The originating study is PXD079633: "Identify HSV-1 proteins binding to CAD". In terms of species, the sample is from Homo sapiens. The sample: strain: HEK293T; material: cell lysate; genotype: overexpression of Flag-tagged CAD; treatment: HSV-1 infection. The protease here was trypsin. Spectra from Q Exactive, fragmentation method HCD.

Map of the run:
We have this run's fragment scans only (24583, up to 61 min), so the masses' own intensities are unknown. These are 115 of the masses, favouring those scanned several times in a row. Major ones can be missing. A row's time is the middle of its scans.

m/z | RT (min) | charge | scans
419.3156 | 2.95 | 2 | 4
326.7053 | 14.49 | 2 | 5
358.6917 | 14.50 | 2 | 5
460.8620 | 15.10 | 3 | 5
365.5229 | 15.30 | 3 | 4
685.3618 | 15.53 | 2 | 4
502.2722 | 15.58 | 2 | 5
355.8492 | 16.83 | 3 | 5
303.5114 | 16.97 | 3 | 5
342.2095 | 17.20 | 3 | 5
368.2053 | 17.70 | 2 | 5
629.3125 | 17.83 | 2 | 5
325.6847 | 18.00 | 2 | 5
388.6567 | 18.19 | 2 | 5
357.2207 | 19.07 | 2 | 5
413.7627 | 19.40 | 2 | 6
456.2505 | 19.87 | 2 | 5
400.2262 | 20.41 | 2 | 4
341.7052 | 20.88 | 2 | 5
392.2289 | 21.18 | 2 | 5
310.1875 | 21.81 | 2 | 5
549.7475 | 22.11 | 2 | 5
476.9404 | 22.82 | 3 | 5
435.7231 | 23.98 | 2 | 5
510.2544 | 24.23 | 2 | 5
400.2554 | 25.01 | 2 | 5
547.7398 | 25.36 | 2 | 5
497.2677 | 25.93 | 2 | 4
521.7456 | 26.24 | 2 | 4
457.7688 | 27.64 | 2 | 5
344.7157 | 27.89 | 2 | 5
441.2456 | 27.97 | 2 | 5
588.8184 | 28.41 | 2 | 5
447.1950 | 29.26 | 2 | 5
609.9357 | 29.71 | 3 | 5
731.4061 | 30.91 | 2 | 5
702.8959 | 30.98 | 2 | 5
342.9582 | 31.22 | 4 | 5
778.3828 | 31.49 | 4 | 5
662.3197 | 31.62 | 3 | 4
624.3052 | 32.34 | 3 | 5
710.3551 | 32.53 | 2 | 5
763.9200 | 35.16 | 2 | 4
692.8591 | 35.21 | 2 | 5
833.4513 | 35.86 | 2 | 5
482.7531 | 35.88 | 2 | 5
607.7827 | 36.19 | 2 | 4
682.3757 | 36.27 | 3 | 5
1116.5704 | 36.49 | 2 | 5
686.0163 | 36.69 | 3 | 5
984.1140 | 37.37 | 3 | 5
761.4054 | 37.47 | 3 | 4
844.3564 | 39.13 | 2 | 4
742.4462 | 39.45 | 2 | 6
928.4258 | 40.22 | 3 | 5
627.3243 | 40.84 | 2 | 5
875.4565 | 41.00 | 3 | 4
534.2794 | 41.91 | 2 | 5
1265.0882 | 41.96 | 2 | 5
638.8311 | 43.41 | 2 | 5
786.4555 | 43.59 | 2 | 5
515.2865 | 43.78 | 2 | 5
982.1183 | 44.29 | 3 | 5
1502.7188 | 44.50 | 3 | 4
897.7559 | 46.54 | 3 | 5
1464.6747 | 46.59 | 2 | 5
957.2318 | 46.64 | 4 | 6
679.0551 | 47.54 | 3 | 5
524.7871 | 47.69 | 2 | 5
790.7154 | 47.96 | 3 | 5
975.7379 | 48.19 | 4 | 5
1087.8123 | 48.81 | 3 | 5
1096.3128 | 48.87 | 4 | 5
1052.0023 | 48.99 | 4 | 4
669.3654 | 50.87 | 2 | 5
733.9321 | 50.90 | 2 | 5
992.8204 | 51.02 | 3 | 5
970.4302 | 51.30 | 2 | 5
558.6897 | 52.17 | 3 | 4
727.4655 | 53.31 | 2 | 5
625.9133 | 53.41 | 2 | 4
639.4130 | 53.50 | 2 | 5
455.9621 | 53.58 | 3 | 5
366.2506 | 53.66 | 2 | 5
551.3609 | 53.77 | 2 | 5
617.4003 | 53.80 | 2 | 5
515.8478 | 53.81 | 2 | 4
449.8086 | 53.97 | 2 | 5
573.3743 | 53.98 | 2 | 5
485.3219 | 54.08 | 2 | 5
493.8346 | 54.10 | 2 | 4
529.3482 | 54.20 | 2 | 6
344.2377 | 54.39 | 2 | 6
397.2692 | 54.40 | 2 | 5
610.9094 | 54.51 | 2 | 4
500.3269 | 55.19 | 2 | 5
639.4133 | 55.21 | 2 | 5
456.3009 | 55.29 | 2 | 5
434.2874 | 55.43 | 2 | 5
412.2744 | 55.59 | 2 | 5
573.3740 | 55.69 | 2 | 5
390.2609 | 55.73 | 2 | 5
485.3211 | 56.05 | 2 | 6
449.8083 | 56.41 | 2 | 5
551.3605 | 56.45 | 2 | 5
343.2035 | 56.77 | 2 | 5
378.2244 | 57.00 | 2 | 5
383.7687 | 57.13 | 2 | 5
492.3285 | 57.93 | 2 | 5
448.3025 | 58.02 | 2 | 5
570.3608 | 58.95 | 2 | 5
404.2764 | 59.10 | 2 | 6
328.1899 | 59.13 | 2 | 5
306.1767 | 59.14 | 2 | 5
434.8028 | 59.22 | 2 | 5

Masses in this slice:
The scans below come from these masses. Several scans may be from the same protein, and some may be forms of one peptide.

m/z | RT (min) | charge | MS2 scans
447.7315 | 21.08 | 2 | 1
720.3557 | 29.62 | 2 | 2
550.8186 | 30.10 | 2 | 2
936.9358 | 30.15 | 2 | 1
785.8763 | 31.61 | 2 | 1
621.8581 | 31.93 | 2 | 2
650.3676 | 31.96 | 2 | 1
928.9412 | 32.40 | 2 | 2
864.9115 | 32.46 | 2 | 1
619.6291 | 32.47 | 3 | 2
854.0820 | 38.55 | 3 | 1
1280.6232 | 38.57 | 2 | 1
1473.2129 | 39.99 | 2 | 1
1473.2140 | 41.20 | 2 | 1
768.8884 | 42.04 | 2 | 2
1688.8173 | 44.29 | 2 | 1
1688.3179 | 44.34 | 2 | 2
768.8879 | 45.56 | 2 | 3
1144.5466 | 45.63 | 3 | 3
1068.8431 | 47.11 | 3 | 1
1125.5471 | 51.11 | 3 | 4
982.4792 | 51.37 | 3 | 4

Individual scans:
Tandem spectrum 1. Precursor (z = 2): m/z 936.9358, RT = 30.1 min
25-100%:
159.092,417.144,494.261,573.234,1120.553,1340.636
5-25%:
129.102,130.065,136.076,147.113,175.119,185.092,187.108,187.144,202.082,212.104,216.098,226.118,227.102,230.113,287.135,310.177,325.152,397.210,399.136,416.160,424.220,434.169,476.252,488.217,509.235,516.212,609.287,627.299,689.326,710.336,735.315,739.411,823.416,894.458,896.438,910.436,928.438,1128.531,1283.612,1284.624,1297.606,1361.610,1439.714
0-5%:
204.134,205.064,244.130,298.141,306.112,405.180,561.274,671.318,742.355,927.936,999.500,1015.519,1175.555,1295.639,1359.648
Annotated peaks: y1 (147.113); y2 (310.177); y3 (397.210); y4 (494.261); y5 (609.287); y6 (710.336); y7 (823.416); y8 (894.458); y10 (1120.553); y11 (1283.612); y12 (1340.636); y13 (1439.714); b2 (230.113); b3 (287.135); b4 (434.169); y1-H2O (129.102); y4-H2O (476.252); b2-H2O (212.104); b4-H2O (416.160); b4-NH3 (417.144); b5-NH3 (516.212); b6-NH3 (573.234); b7-CH4SO (689.326); b7-H2O (735.315); b13-H2O (1361.610); parent-H2O++ (927.936); internal-PS (185.092); internal-GM(+15.99) (205.064); internal-PE (227.102); internal-PEA (298.141); internal-TGM(+15.99) (306.112); internal-TGM(+15.99)V (405.180); internal-PEALTD (627.299); Y immonium (136.076); y11 iso1 (1284.624)
Proposed peptide: QTGM(+15.99)VGYPEALTDPSYK 99%

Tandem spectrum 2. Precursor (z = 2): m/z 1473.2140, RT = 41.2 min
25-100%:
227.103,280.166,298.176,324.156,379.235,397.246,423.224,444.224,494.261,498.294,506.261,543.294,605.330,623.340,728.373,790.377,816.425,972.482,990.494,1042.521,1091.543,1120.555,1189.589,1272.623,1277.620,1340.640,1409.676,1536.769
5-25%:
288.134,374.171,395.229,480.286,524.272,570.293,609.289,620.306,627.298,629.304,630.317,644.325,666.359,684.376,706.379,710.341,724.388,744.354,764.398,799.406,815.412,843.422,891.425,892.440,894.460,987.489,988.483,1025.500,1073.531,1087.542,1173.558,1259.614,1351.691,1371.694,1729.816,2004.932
Relative to scan 1, the neutral mass is about 1072.56 Da heavier. Shared peaks include that scan's y4, y5, y6, y8, y10 and y12.
Annotated peaks: y4 (494.261); y5 (609.289); y6 (710.341); y8 (894.460); y10 (1120.555); y12 (1340.640); b9 (744.354); b10 (843.422)
Proposed peptide: GAAVSTAGEVVFQTGMVGYPEALTDPSYK 85%; alternatively something unlisted 15%

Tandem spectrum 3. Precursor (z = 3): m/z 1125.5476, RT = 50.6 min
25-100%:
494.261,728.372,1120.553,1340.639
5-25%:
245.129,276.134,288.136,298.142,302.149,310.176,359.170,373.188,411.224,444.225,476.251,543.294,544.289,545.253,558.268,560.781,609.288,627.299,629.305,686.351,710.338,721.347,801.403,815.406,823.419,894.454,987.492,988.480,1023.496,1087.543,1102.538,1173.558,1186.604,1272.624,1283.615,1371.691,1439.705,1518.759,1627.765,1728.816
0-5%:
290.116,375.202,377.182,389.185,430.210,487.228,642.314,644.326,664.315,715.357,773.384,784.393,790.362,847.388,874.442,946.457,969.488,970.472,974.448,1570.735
Relative to scan 2, this peptide measures about 429.21 Da heavier. The peaks in common include that scan's y4, y5, y6, y8, y10 and y12. Shifted by that mass: that scan's b9 to 1173.558 (b13 here), b10 to 1272.624 (b14 here).
Annotated peaks: y2 (310.176); y4 (494.261); y5 (609.288); y6 (710.338); y7 (823.419); y8 (894.454); y9 (1023.496); y10 (1120.553); y10++ (560.781); y11 (1283.615); y11++ (642.314); y12 (1340.639); y13 (1439.705); y14 (1570.735); y15 (1627.765); y16 (1728.816); b4 (430.210); b5 (487.228); b6 (558.268); b7 (629.305); b8 (728.372); b9 (815.406); b11 (987.492); b13 (1173.558); b14 (1272.624); b15 (1371.691); b16 (1518.759); y4-H2O (476.251); y10-H2O (1102.538); b11-H2O (969.488); b11-NH3 (970.472); internal-PF (245.129); internal-FQ (276.134); internal-GMV (288.136); internal-TGM (290.116); internal-PEA (298.142); internal-PFG (302.149); internal-FQT-H2O (359.170); internal-QPF (373.188); internal-VFQ (375.202); internal-FQT (377.182); internal-TGMV (389.185); internal-PEAL (411.224); internal-PFGAA (444.225); internal-PFGAAV (543.294); internal-PEALTD (627.299)
Proposed peptide: GQPFGAAVSTAGEVVFQTGMVGYPEALTDPSYK 99%

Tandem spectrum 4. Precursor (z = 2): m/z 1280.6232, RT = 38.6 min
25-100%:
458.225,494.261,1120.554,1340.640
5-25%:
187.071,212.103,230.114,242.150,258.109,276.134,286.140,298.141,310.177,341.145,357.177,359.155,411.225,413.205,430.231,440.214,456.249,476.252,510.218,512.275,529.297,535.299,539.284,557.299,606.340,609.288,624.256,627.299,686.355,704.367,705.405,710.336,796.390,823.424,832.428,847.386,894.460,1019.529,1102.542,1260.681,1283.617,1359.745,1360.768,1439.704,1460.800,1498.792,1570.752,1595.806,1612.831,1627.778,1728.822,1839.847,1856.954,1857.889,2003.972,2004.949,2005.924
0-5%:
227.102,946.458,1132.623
Compared with scan 2, this peptide measures about 385.18 Da lighter. Recurring here: that scan's y4, y5, y6, y8, y10 and y12.
Annotated peaks: y2 (310.177); y4 (494.261); y5 (609.288); y6 (710.336); y7 (823.424); y8 (894.460); y10 (1120.554); y11 (1283.617); y12 (1340.640); y13 (1439.704); y14 (1570.752); y15 (1627.778); y16 (1728.822); y18 (2003.972); b3 (230.114); b4 (359.155); b5 (458.225); b6 (557.299); b7 (704.367); b8 (832.428); y4-H2O (476.252); y10-H2O (1102.542); y17-NH3 (1839.847); b3-H2O (212.103); b4-H2O (341.145); b5-H2O (440.214); b6-H2O (539.284); b7-H2O (686.355); a5 (430.231); a6 (529.297); internal-GE (187.071); internal-PE (227.102); internal-AGE (258.109); internal-FQ (276.134); internal-GEV (286.140); internal-PEA (298.141); internal-AGEV (357.177); internal-PEAL (411.225); internal-PEALT (512.275); internal-PEALTD (627.299)
Proposed peptide: TAGEVVFQTGMVGYPEALTDPSYK 99%

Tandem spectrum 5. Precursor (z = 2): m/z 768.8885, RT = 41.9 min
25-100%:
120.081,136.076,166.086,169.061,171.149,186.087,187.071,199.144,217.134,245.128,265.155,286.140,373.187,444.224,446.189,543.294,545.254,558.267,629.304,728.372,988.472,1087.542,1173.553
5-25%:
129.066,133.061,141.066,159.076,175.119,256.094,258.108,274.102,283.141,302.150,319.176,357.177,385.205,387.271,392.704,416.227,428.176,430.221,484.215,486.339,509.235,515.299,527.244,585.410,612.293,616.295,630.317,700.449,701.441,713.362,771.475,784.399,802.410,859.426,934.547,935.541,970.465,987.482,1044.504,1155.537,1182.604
Compared with scan 3, the neutral mass is about 1837.86 Da lighter. Shared peaks include scan 3's b6, b7, b8, b11 and b13.
Annotated peaks: y1 (166.086); y2 (265.155); b2 (186.087); b3 (283.141); b6 (558.267); b7 (629.304); b8 (728.372); b11 (987.482); b12 (1044.504); b13 (1173.553); b2-NH3 (169.061); b11-NH3 (970.465); b13-H2O (1155.537); internal-AGE (258.108); internal-GEV (286.140); internal-PFG (302.150); internal-AGEV (357.177); internal-QPF (373.187); internal-GEVV (385.205); internal-PFGAA (444.224); internal-PFGAAV (543.294); F immonium (120.081)
Proposed peptide: GQPFGAAVSTAGEVVF 99%

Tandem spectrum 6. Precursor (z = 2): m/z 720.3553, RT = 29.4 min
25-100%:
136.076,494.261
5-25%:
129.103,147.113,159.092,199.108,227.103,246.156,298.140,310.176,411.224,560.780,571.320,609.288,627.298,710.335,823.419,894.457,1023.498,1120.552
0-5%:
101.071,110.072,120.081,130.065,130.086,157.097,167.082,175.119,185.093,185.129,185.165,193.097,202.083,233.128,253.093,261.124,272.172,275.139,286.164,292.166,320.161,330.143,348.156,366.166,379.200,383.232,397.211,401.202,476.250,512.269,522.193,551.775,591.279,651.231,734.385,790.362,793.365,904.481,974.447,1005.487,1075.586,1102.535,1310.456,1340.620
Compared with scan 4, this peptide measures about 1120.54 Da lighter. Recurring here: scan 4's y2, y4, y5, y6, y7, y8 and y10.
Annotated peaks: y1 (147.113); y2 (310.176); y3 (397.211); y4 (494.261); y5 (609.288); y6 (710.335); y7 (823.419); y8 (894.457); y9 (1023.498); y10 (1120.552); y10++ (560.780); b2 (157.097); b3 (320.161); y1-NH3 (130.086); y3-H2O (379.200); y4-H2O (476.250); y5-H2O (591.279); y9-H2O (1005.487); y10-H2O (1102.535); y10-H2O++ (551.775); a2 (129.103); a3 (292.166); internal-PS-H2O (167.082); internal-PS (185.093); internal-AL (185.129); internal-PE-CO (199.108); internal-PE (227.103); internal-YP-CO (233.128); internal-YP (261.124); internal-PEA (298.140); internal-PSY-H2O (330.143); internal-PSY (348.156); internal-ALTD (401.202); internal-PEAL (411.224); internal-PEALT (512.269); internal-PEALTD (627.298); Y immonium (136.076)
Proposed peptide: VGYPEALTDPSYK 99%

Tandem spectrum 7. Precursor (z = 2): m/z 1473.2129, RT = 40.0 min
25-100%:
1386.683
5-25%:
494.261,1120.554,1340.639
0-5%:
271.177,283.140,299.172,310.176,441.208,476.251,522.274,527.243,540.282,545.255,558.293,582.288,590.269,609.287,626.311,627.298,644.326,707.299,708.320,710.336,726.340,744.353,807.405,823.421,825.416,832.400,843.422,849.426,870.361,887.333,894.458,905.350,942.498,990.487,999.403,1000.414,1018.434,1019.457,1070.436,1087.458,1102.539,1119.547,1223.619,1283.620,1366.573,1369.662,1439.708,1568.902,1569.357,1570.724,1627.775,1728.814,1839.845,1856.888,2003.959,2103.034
Same precursor as scan 2. The peaks in common include that scan's b9, b10, y4, y5, y6, y8, y10 and y12.
Annotated peaks: y2 (310.176); y4 (494.261); y5 (609.287); y6 (710.336); y7 (823.421); y8 (894.458); y10 (1120.554); y11 (1283.620); y12 (1340.639); y13 (1439.708); y15 (1627.775); y16 (1728.814); y17 (1856.888); y18 (2003.959); y19 (2103.034); b4 (299.172); b7 (558.293); b9 (744.353); b10 (843.422); b11 (942.498); y4-H2O (476.251); y10-H2O (1102.539); y17-NH3 (1839.845); b7-H2O (540.282); b9-H2O (726.340); b10-H2O (825.416); a4 (271.177); internal-PEALTD (627.298)
Proposed peptide: GAAVSTAGEVVFQTGMVGYPEALTDPSYK 99%

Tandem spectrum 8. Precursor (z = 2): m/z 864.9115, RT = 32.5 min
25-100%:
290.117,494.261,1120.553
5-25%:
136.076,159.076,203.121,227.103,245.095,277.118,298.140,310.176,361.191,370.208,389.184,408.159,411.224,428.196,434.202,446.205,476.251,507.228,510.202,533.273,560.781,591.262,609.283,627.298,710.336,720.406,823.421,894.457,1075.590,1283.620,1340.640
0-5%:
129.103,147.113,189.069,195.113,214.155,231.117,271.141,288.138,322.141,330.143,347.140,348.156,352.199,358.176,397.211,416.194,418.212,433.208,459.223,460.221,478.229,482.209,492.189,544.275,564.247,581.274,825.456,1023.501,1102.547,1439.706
Against scan 6, the neutral mass is about 289.11 Da heavier. Recurring here: that scan's y3, y4, y5, y6, y7, y8, y9 and y10++. Shifted by that mass: scan 6's b2 to 446.205 (b5 here).
Annotated peaks: y1 (147.113); y2 (310.176); y3 (397.211); y4 (494.261); y5 (609.283); y6 (710.336); y7 (823.421); y8 (894.457); y9 (1023.501); y10++ (560.781); y11 (1283.620); y12 (1340.640); y13 (1439.706); b2 (159.076); b3 (290.117); b4 (389.184); b5 (446.205); y1-H2O (129.103); y4-H2O (476.251); y10-H2O (1102.547); b5-H2O (428.196); b6-H2O (591.262); a4 (361.191); a5 (418.212); internal-GM (189.069); internal-MV-CO (203.121); internal-PE (227.103); internal-MV (231.117); internal-GMV (288.138); internal-PEA (298.140); internal-PSY-H2O (330.143); internal-PSY (348.156); internal-PEAL (411.224); internal-PEALTD (627.298); Y immonium (136.076)
Proposed peptide: TGMVGYPEALTDPSYK 99%

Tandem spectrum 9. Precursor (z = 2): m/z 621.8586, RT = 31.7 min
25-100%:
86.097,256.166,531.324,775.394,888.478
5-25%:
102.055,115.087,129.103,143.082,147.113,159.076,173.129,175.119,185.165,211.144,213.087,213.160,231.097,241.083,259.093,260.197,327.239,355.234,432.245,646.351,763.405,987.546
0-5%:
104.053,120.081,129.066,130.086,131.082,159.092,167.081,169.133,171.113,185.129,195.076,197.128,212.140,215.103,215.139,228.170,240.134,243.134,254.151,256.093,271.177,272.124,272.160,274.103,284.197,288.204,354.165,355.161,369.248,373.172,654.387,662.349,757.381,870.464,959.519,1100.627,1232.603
Annotated peaks: y1 (175.119); y2 (288.204); y5 (531.324); y6 (646.351); y7 (775.394); y8 (888.478); y9 (987.546); y10 (1100.627); b2 (143.082); b3 (256.166); b4 (355.234); y2-NH3 (271.177); y7-H2O (757.381); y8-H2O (870.464); a2 (115.087); a3 (228.170); a4 (327.239); internal-AL (185.129); internal-LV-CO (185.165); internal-LV (213.160); internal-LE-CO (215.139); internal-LE (243.134); internal-ALV (284.197); L/I immonium (86.097); E immonium (102.055)
Proposed peptide: AALVLEDGSVLR 99%

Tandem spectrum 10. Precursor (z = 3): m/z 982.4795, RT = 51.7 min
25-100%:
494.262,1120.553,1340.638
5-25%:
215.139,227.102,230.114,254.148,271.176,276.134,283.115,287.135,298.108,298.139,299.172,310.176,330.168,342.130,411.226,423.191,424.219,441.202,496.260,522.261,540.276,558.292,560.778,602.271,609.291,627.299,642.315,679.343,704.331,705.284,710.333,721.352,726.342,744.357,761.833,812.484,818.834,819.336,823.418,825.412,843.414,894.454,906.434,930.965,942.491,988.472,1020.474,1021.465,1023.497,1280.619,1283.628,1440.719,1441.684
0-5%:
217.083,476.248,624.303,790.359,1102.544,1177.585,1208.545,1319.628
Same neutral mass as scan 2, in a different charge state, but 10 min later. The peaks in common include scan 2's b9, b10, y4, y5, y6, y8, y10 and y12.
Annotated peaks: y2 (310.176); y4 (494.262); y5 (609.291); y6 (710.333); y7 (823.418); y8 (894.454); y9 (1023.497); y10 (1120.553); y10++ (560.778); y11 (1283.628); y11++ (642.315); y12 (1340.638); y24++ (1280.619); b4 (299.172); b7 (558.292); b9 (744.357); b10 (843.414); b11 (942.491); y4-H2O (476.248); y10-H2O (1102.544); b7-H2O (540.276); b9-H2O (726.342); b10-H2O (825.412); a4 (271.176); internal-LT (215.139); internal-TD (217.083); internal-PE (227.102); internal-QT (230.114); internal-FQ (276.134); internal-QTG (287.135); internal-PEA (298.139); internal-LTD (330.168); internal-PEAL (411.226); internal-PEALTD (627.299)
Proposed peptide: GAAVSTAGEVVFQTGMVGYPEALTDPSYK 99%

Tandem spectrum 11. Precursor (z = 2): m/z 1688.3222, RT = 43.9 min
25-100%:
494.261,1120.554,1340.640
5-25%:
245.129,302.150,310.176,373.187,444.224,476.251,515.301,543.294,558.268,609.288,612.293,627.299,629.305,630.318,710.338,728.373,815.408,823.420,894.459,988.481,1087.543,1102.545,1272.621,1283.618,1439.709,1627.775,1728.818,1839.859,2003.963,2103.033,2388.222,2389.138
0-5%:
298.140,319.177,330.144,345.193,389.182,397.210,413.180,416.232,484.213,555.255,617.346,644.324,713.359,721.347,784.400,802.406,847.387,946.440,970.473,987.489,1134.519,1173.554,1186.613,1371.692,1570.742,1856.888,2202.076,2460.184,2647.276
Annotated peaks: y2 (310.176); y3 (397.210); y4 (494.261); y5 (609.288); y6 (710.338); y7 (823.420); y8 (894.459); y10 (1120.554); y11 (1283.618); y12 (1340.640); y13 (1439.709); y14 (1570.742); y15 (1627.775); y16 (1728.818); y17 (1856.888); y20 (2202.076); y25 (2647.276); b6 (558.268); b7 (629.305); b8 (728.373); b9 (815.408); b11 (987.489); b13 (1173.554); b14 (1272.621); b15 (1371.692); y4-H2O (476.251); y10-H2O (1102.545); y17-NH3 (1839.859); b4-NH3 (413.180); b11-NH3 (970.473); internal-PF (245.129); internal-PEA (298.140); internal-PFG (302.150); internal-QPF (373.187); internal-PFGAA (444.224); internal-PFGAAV (543.294); internal-PEALTD (627.299)
Proposed peptide: GQPFGAAVSTAGEVVFQTGMVGYPEALTDPSYK picked at isotope +1 99%

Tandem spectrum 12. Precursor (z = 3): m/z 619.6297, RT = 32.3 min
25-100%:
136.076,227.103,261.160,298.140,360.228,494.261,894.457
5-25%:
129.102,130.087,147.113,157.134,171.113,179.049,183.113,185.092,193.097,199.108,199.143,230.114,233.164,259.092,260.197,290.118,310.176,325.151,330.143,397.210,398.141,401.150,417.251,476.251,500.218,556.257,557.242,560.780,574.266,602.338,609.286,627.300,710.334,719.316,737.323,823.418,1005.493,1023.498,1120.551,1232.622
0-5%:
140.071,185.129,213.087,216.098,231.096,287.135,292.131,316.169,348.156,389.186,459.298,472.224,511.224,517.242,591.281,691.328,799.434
Compared with scan 1, this peptide measures about 15.99 Da lighter. The peaks in common include that scan's y2, y3, y4, y5, y6, y7, y8 and y10.
Annotated peaks: y1 (147.113); y2 (310.176); y3 (397.210); y3++ (199.108); y4 (494.261); y5 (609.286); y6 (710.334); y7 (823.418); y8 (894.457); y9 (1023.498); y10 (1120.551); y10++ (560.780); b2 (230.114); b3 (287.135); b5 (517.242); b6 (574.266); b7 (737.323); y1-H2O (129.102); y1-NH3 (130.087); y4-H2O (476.251); y5-H2O (591.281); y9-H2O (1005.493); b2-NH3 (213.087); b4-NH3 (401.150); b5-NH3 (500.218); b6-H2O (556.257); b6-NH3 (557.242); b7-H2O (719.316); internal-AL-CO (157.134); internal-PS (185.092); internal-AL (185.129); internal-PE (227.103); internal-TGM (290.118); internal-PEA (298.140); internal-PSY-H2O (330.143); internal-PSY (348.156); internal-TGMV (389.186); internal-PEALTD (627.300); Y immonium (136.076)
Proposed peptide: QTGMVGYPEALTDPSYK 99%

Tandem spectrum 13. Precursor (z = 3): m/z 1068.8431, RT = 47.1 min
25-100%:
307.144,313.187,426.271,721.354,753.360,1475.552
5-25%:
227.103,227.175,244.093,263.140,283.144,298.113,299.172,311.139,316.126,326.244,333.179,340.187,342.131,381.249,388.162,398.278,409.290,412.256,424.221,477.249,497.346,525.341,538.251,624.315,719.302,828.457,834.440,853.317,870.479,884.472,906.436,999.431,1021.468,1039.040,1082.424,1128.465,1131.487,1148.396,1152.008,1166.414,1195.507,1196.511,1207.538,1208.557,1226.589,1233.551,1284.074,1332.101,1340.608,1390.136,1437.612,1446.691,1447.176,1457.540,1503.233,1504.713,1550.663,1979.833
Annotated peaks: none
Proposed peptide: not identified

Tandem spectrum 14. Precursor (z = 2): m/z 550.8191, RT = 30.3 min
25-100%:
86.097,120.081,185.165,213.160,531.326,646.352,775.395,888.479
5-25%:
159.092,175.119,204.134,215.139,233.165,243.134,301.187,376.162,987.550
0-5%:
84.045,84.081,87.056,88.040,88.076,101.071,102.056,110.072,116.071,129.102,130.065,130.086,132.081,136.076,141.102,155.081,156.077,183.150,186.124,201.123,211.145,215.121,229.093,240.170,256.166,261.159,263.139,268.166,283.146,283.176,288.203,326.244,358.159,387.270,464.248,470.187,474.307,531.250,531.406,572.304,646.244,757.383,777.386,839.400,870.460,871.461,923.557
Relative to scan 9, the neutral mass is about 142.08 Da lighter. Recurring here: that scan's y1, y2, y5, y6, y7, y8 and y9. Moved by the same mass: that scan's b4 to 213.160 (b2 here).
Annotated peaks: y1 (175.119); y2 (288.203); y3 (387.270); y4 (474.307); y5 (531.326); y6 (646.352); y7 (775.395); y8 (888.479); y9 (987.550); b2 (213.160); b3 (326.244); y7-H2O (757.383); a2 (185.165); internal-LE-CO (215.139); internal-LE (243.134); internal-LED (358.159); E-H2O immonium (84.045); L/I immonium (86.097); D immonium (88.040); E immonium (102.056)
Proposed peptide: LVLEDGSVLR 99%

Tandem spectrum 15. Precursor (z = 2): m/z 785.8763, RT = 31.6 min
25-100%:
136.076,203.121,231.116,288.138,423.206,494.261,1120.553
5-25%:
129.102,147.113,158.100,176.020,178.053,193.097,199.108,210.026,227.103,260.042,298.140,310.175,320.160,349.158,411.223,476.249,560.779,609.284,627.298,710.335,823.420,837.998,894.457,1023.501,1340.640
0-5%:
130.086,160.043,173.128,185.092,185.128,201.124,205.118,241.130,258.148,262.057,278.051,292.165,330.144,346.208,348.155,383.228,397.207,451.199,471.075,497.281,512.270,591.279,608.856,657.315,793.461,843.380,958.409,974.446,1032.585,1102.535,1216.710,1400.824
Compared with scan 6, this peptide measures about 131.04 Da heavier. The peaks in common include scan 6's y4, y5, y6, y7, y8, y9, y10 and y10++. Moved by the same mass: that scan's b2 to 288.138 (b3 here), b3 to 451.199 (b4 here).
Annotated peaks: y1 (147.113); y2 (310.175); y3 (397.207); y4 (494.261); y5 (609.284); y6 (710.335); y7 (823.420); y8 (894.457); y9 (1023.501); y10 (1120.553); y10++ (560.779); y12 (1340.640); b2 (231.116); b3 (288.138); b4 (451.199); y1-H2O (129.102); y1-NH3 (130.086); y2-H2O (292.165); y4-H2O (476.249); y5-H2O (591.279); y10-H2O (1102.535); a2 (203.121); a4 (423.206); internal-PS (185.092); internal-AL (185.128); internal-PE-CO (199.108); internal-PE (227.103); internal-PEA (298.140); internal-VGY (320.160); internal-PSY-H2O (330.144); internal-PSY (348.155); internal-PEAL (411.223); internal-PEALT (512.270); internal-PEALTD (627.298); Y immonium (136.076)
Proposed peptide: MVGYPEALTDPSYK 99%

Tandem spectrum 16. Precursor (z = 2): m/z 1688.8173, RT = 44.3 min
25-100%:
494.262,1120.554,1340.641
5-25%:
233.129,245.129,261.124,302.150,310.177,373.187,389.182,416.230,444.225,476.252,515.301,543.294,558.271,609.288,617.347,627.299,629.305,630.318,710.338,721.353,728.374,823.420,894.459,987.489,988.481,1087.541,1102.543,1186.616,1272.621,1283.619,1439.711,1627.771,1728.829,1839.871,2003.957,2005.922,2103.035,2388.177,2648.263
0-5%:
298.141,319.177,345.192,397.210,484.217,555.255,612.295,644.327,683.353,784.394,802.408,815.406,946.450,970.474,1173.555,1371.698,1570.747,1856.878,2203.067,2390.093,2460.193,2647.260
Annotated peaks: y2 (310.177); y3 (397.210); y4 (494.262); y5 (609.288); y6 (710.338); y7 (823.420); y8 (894.459); y10 (1120.554); y11 (1283.619); y12 (1340.641); y13 (1439.711); y14 (1570.747); y15 (1627.771); y16 (1728.829); y17 (1856.878); y18 (2003.957); y19 (2103.035); y25 (2647.260); b6 (558.271); b7 (629.305); b8 (728.374); b9 (815.406); b11 (987.489); b13 (1173.555); b14 (1272.621); b15 (1371.698); y4-H2O (476.252); y10-H2O (1102.543); b11-NH3 (970.474); b27-NH3 (2648.263); internal-YP-CO (233.129); internal-PF (245.129); internal-YP (261.124); internal-PEA (298.141); internal-PFG (302.150); internal-QPF (373.187); internal-PFGAA (444.225); internal-PFGAAV (543.294); internal-PEALTD (627.299)
Proposed peptide: GQPFGAAVSTAGEVVFQTGMVGYPEALTDPSYK picked at isotope +2 99%

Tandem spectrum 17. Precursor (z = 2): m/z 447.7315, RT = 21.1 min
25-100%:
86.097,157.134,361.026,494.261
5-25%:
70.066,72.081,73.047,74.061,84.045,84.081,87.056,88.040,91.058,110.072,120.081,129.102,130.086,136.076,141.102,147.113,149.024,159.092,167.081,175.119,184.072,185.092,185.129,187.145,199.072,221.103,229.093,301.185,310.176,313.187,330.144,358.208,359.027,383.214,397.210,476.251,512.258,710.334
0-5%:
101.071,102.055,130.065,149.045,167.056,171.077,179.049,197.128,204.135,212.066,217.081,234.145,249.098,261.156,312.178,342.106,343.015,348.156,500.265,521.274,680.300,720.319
Against scan 6, this peptide measures about 545.25 Da lighter. Recurring here: that scan's y1, y2, y3, y4 and y6.
Annotated peaks: y1 (147.113); y2 (310.176); y3 (397.210); y4 (494.261); y6 (710.334); b2 (185.129); y1-H2O (129.102); y1-NH3 (130.086); y4-H2O (476.251); a2 (157.134); internal-PS-H2O (167.081); internal-PS (185.092); internal-TD-H2O (199.072); internal-TD (217.081); internal-PSY-H2O (330.144); internal-PSY (348.156); P immonium (70.066); T immonium (74.061); K-NH3 immonium (84.081); L/I immonium (86.097); D immonium (88.040); Y immonium (136.076)
Proposed peptide: ALTDPSYK 98%

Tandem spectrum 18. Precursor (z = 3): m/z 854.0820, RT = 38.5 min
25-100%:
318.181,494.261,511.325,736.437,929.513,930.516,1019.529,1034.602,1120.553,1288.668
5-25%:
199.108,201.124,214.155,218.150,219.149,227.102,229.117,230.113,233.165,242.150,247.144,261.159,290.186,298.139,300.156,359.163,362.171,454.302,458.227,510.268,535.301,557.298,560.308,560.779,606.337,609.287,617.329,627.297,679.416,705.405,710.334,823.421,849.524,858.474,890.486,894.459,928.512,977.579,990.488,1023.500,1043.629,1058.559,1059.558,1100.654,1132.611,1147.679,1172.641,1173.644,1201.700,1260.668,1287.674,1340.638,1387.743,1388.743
Same neutral mass as scan 4, in a different charge state and at about the same time. Recurring here: that scan's b6, y4, y5, y6, y7, y8, y10 and y12.
Annotated peaks: y3++ (199.108); y4 (494.261); y5 (609.287); y6 (710.334); y7 (823.421); y8 (894.459); y9 (1023.500); y10 (1120.553); y10++ (560.779); y12 (1340.638); b3 (230.113); b5 (458.227); b6 (557.298); b10 (990.488); internal-PEA (298.139); internal-PEALTD (627.297)
Proposed peptide: TAGEVVFQTGMVGYPEALTDPSYK 99%

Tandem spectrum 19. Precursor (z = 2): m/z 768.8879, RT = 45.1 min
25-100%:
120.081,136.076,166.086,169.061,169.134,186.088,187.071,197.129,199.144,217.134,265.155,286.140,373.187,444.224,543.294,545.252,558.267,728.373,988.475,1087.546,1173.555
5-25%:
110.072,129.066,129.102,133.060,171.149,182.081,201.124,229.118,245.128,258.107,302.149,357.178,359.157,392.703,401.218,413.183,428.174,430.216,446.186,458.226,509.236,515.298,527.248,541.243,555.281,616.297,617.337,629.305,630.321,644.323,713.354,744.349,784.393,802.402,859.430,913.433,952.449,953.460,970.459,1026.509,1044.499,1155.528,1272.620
The same precursor as scan 5, but 3 min later. The peaks in common include that scan's b2, b6, b7, b8, b13, y1 and y2.
Annotated peaks: y1 (166.086); y2 (265.155); b2 (186.088); b6 (558.267); b7 (629.305); b8 (728.373); b13 (1173.555); b14 (1272.620); b2-NH3 (169.061); b4-NH3 (413.183); b6-NH3 (541.243); b11-NH3 (970.459); b12-H2O (1026.509); internal-AGE (258.107); internal-GEV (286.140); internal-PFG (302.149); internal-AGEV (357.178); internal-TAGE (359.157); internal-QPF (373.187); internal-PFGAA (444.224); internal-PFGAAV (543.294); F immonium (120.081)
Proposed peptide: GQPFGAAVSTAGEVVF 99%

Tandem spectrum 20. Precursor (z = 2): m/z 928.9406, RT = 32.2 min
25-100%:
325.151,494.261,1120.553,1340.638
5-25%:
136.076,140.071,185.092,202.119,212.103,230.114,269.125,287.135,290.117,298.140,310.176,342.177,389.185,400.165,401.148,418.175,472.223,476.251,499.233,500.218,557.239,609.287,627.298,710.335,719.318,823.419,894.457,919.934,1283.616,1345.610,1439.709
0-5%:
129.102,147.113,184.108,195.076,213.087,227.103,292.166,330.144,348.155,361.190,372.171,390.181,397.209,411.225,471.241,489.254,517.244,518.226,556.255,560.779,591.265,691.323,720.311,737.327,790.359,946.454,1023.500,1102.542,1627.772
Same neutral mass as scan 12, in a different charge state and at about the same time. The peaks in common include scan 12's y4, y5, y6, y7, y8, y9, y10 and y10++.
Annotated peaks: y1 (147.113); y2 (310.176); y3 (397.209); y4 (494.261); y5 (609.287); y6 (710.335); y7 (823.419); y8 (894.457); y9 (1023.500); y10 (1120.553); y10++ (560.779); y11 (1283.616); y12 (1340.638); y13 (1439.709); y15 (1627.772); b2 (230.114); b3 (287.135); b4 (418.175); b5 (517.244); b7 (737.327); y1-H2O (129.102); y2-H2O (292.166); y4-H2O (476.251); y10-H2O (1102.542); b2-H2O (212.103); b2-NH3 (213.087); b3-H2O (269.125); b4-H2O (400.165); b4-NH3 (401.148); b5-H2O (499.233); b5-NH3 (500.218); b6-H2O (556.255); b6-NH3 (557.239); b7-H2O (719.318); b13-H2O (1345.610); a2 (202.119); a4 (390.181); parent-H2O++ (919.934); internal-PS (185.092); internal-PE (227.103); internal-TGM (290.117); internal-PEA (298.140); internal-PSY-H2O (330.144); internal-PSY (348.155); internal-TGMV (389.185); internal-PEAL (411.225); internal-PEALTD (627.298); Y immonium (136.076)
Proposed peptide: QTGMVGYPEALTDPSYK 99%

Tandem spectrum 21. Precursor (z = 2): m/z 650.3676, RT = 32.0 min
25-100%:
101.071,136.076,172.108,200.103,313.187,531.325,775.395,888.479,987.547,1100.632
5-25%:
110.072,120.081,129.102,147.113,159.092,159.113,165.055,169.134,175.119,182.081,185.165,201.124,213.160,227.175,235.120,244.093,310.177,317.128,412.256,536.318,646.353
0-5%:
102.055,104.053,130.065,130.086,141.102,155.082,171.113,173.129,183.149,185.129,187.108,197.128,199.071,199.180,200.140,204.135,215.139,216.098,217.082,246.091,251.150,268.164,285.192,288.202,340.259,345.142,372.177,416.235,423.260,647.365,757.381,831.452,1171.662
Compared with scan 9, the neutral mass is about 57.02 Da heavier. Shared peaks include scan 9's y1, y2, y5, y6, y7, y8, y9 and y10. Moved by the same mass: that scan's b2 to 200.103, b3 to 313.187, b4 to 412.256.
Annotated peaks: y1 (175.119); y2 (288.202); y5 (531.325); y6 (646.353); y7 (775.395); y8 (888.479); y9 (987.547); y10 (1100.632); y11 (1171.662); b2 (200.103); b3 (313.187); b4 (412.256); y7-H2O (757.381); a1 (101.071); a2 (172.108); a3 (285.192); internal-SV-CO (159.113); internal-AL (185.129); internal-LV-CO (185.165); internal-SV (187.108); internal-LV (213.160); E immonium (102.055)
Proposed peptide: (+57.02)-AALVLEDGSVLR 85%; alternatively something unlisted 15%

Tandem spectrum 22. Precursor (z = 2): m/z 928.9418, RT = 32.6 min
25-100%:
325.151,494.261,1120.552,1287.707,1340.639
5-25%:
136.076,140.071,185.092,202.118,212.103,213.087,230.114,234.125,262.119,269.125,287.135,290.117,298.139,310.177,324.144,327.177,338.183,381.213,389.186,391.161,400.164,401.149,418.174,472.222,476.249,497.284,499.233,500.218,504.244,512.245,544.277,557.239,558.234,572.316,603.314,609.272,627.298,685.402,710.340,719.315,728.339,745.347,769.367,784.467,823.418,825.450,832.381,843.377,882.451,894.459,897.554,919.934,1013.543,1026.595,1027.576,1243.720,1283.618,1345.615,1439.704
The same neutral mass as scan 12, in a different charge state and at about the same time. Recurring here: that scan's b2, b3, y2, y4, y6, y7, y8 and y10.
Annotated peaks: y2 (310.177); y4 (494.261); y6 (710.340); y7 (823.418); y8 (894.459); y10 (1120.552); y11 (1283.618); y12 (1340.639); y13 (1439.704); b2 (230.114); b3 (287.135); b4 (418.174); y4-H2O (476.249); b2-H2O (212.103); b2-NH3 (213.087); b3-H2O (269.125); b4-H2O (400.164); b4-NH3 (401.149); b5-H2O (499.233); b5-NH3 (500.218); b6-NH3 (557.239); b7-H2O (719.315); b13-H2O (1345.615); a2 (202.118); parent-H2O++ (919.934); internal-PS (185.092); internal-TGM (290.117); internal-PEA (298.139); internal-TGMV (389.186); internal-PEALTD (627.298); Y immonium (136.076)
Proposed peptide: QTGMVGYPEALTDPSYK 99%

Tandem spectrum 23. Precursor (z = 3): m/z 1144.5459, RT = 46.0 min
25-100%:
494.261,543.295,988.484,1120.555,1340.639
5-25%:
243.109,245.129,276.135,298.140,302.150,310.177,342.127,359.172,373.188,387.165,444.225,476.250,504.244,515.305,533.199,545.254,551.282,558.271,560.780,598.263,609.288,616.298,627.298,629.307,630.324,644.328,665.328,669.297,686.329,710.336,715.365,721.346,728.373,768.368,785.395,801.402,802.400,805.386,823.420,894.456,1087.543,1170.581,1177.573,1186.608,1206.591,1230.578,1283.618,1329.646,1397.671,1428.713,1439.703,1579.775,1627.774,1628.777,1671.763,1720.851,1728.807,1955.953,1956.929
Annotated peaks: none
Proposed peptide: no confident match

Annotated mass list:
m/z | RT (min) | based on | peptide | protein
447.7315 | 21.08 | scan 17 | ALTDPSYK | CAD
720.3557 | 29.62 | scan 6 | VGYPEALTDPSYK | CAD
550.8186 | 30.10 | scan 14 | LVLEDGSVLR | CAD
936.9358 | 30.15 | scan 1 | QTGM(+15.99)VGYPEALTDPSYK | CAD
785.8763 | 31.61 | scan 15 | MVGYPEALTDPSYK | CAD
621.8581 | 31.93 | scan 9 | AALVLEDGSVLR | CAD
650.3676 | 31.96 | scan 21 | (+57.02)-AALVLEDGSVLR | CAD
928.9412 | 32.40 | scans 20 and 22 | QTGMVGYPEALTDPSYK | CAD
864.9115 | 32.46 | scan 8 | TGMVGYPEALTDPSYK | CAD
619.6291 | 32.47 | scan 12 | QTGMVGYPEALTDPSYK | CAD
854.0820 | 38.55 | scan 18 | TAGEVVFQTGMVGYPEALTDPSYK | CAD
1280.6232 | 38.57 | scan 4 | TAGEVVFQTGMVGYPEALTDPSYK | CAD
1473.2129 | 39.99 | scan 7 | GAAVSTAGEVVFQTGMVGYPEALTDPSYK | CAD
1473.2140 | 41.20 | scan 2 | GAAVSTAGEVVFQTGMVGYPEALTDPSYK | CAD
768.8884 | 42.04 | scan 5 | GQPFGAAVSTAGEVVF | CAD
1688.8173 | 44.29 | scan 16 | GQPFGAAVSTAGEVVFQTGMVGYPEALTDPSYK picked at isotope +2 | CAD
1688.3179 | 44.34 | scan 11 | GQPFGAAVSTAGEVVFQTGMVGYPEALTDPSYK picked at isotope +1 | CAD
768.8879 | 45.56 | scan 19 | GQPFGAAVSTAGEVVF | CAD
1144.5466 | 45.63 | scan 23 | unlabelled | -
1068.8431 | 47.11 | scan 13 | unlabelled | -
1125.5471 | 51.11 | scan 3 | GQPFGAAVSTAGEVVFQTGMVGYPEALTDPSYK | CAD
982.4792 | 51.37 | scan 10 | GAAVSTAGEVVFQTGMVGYPEALTDPSYK | CAD

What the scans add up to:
- Scans 1, 2, 3, 4, 5, 6, 7, 8, 9, 10, 11, 12, 14, 15, 16, 17, 18, 19, 20, 21 and 22: 11 peptides of Multifunctional protein CAD (CAD, P27708). These scans cover residues 2-46 of its 2225 residues.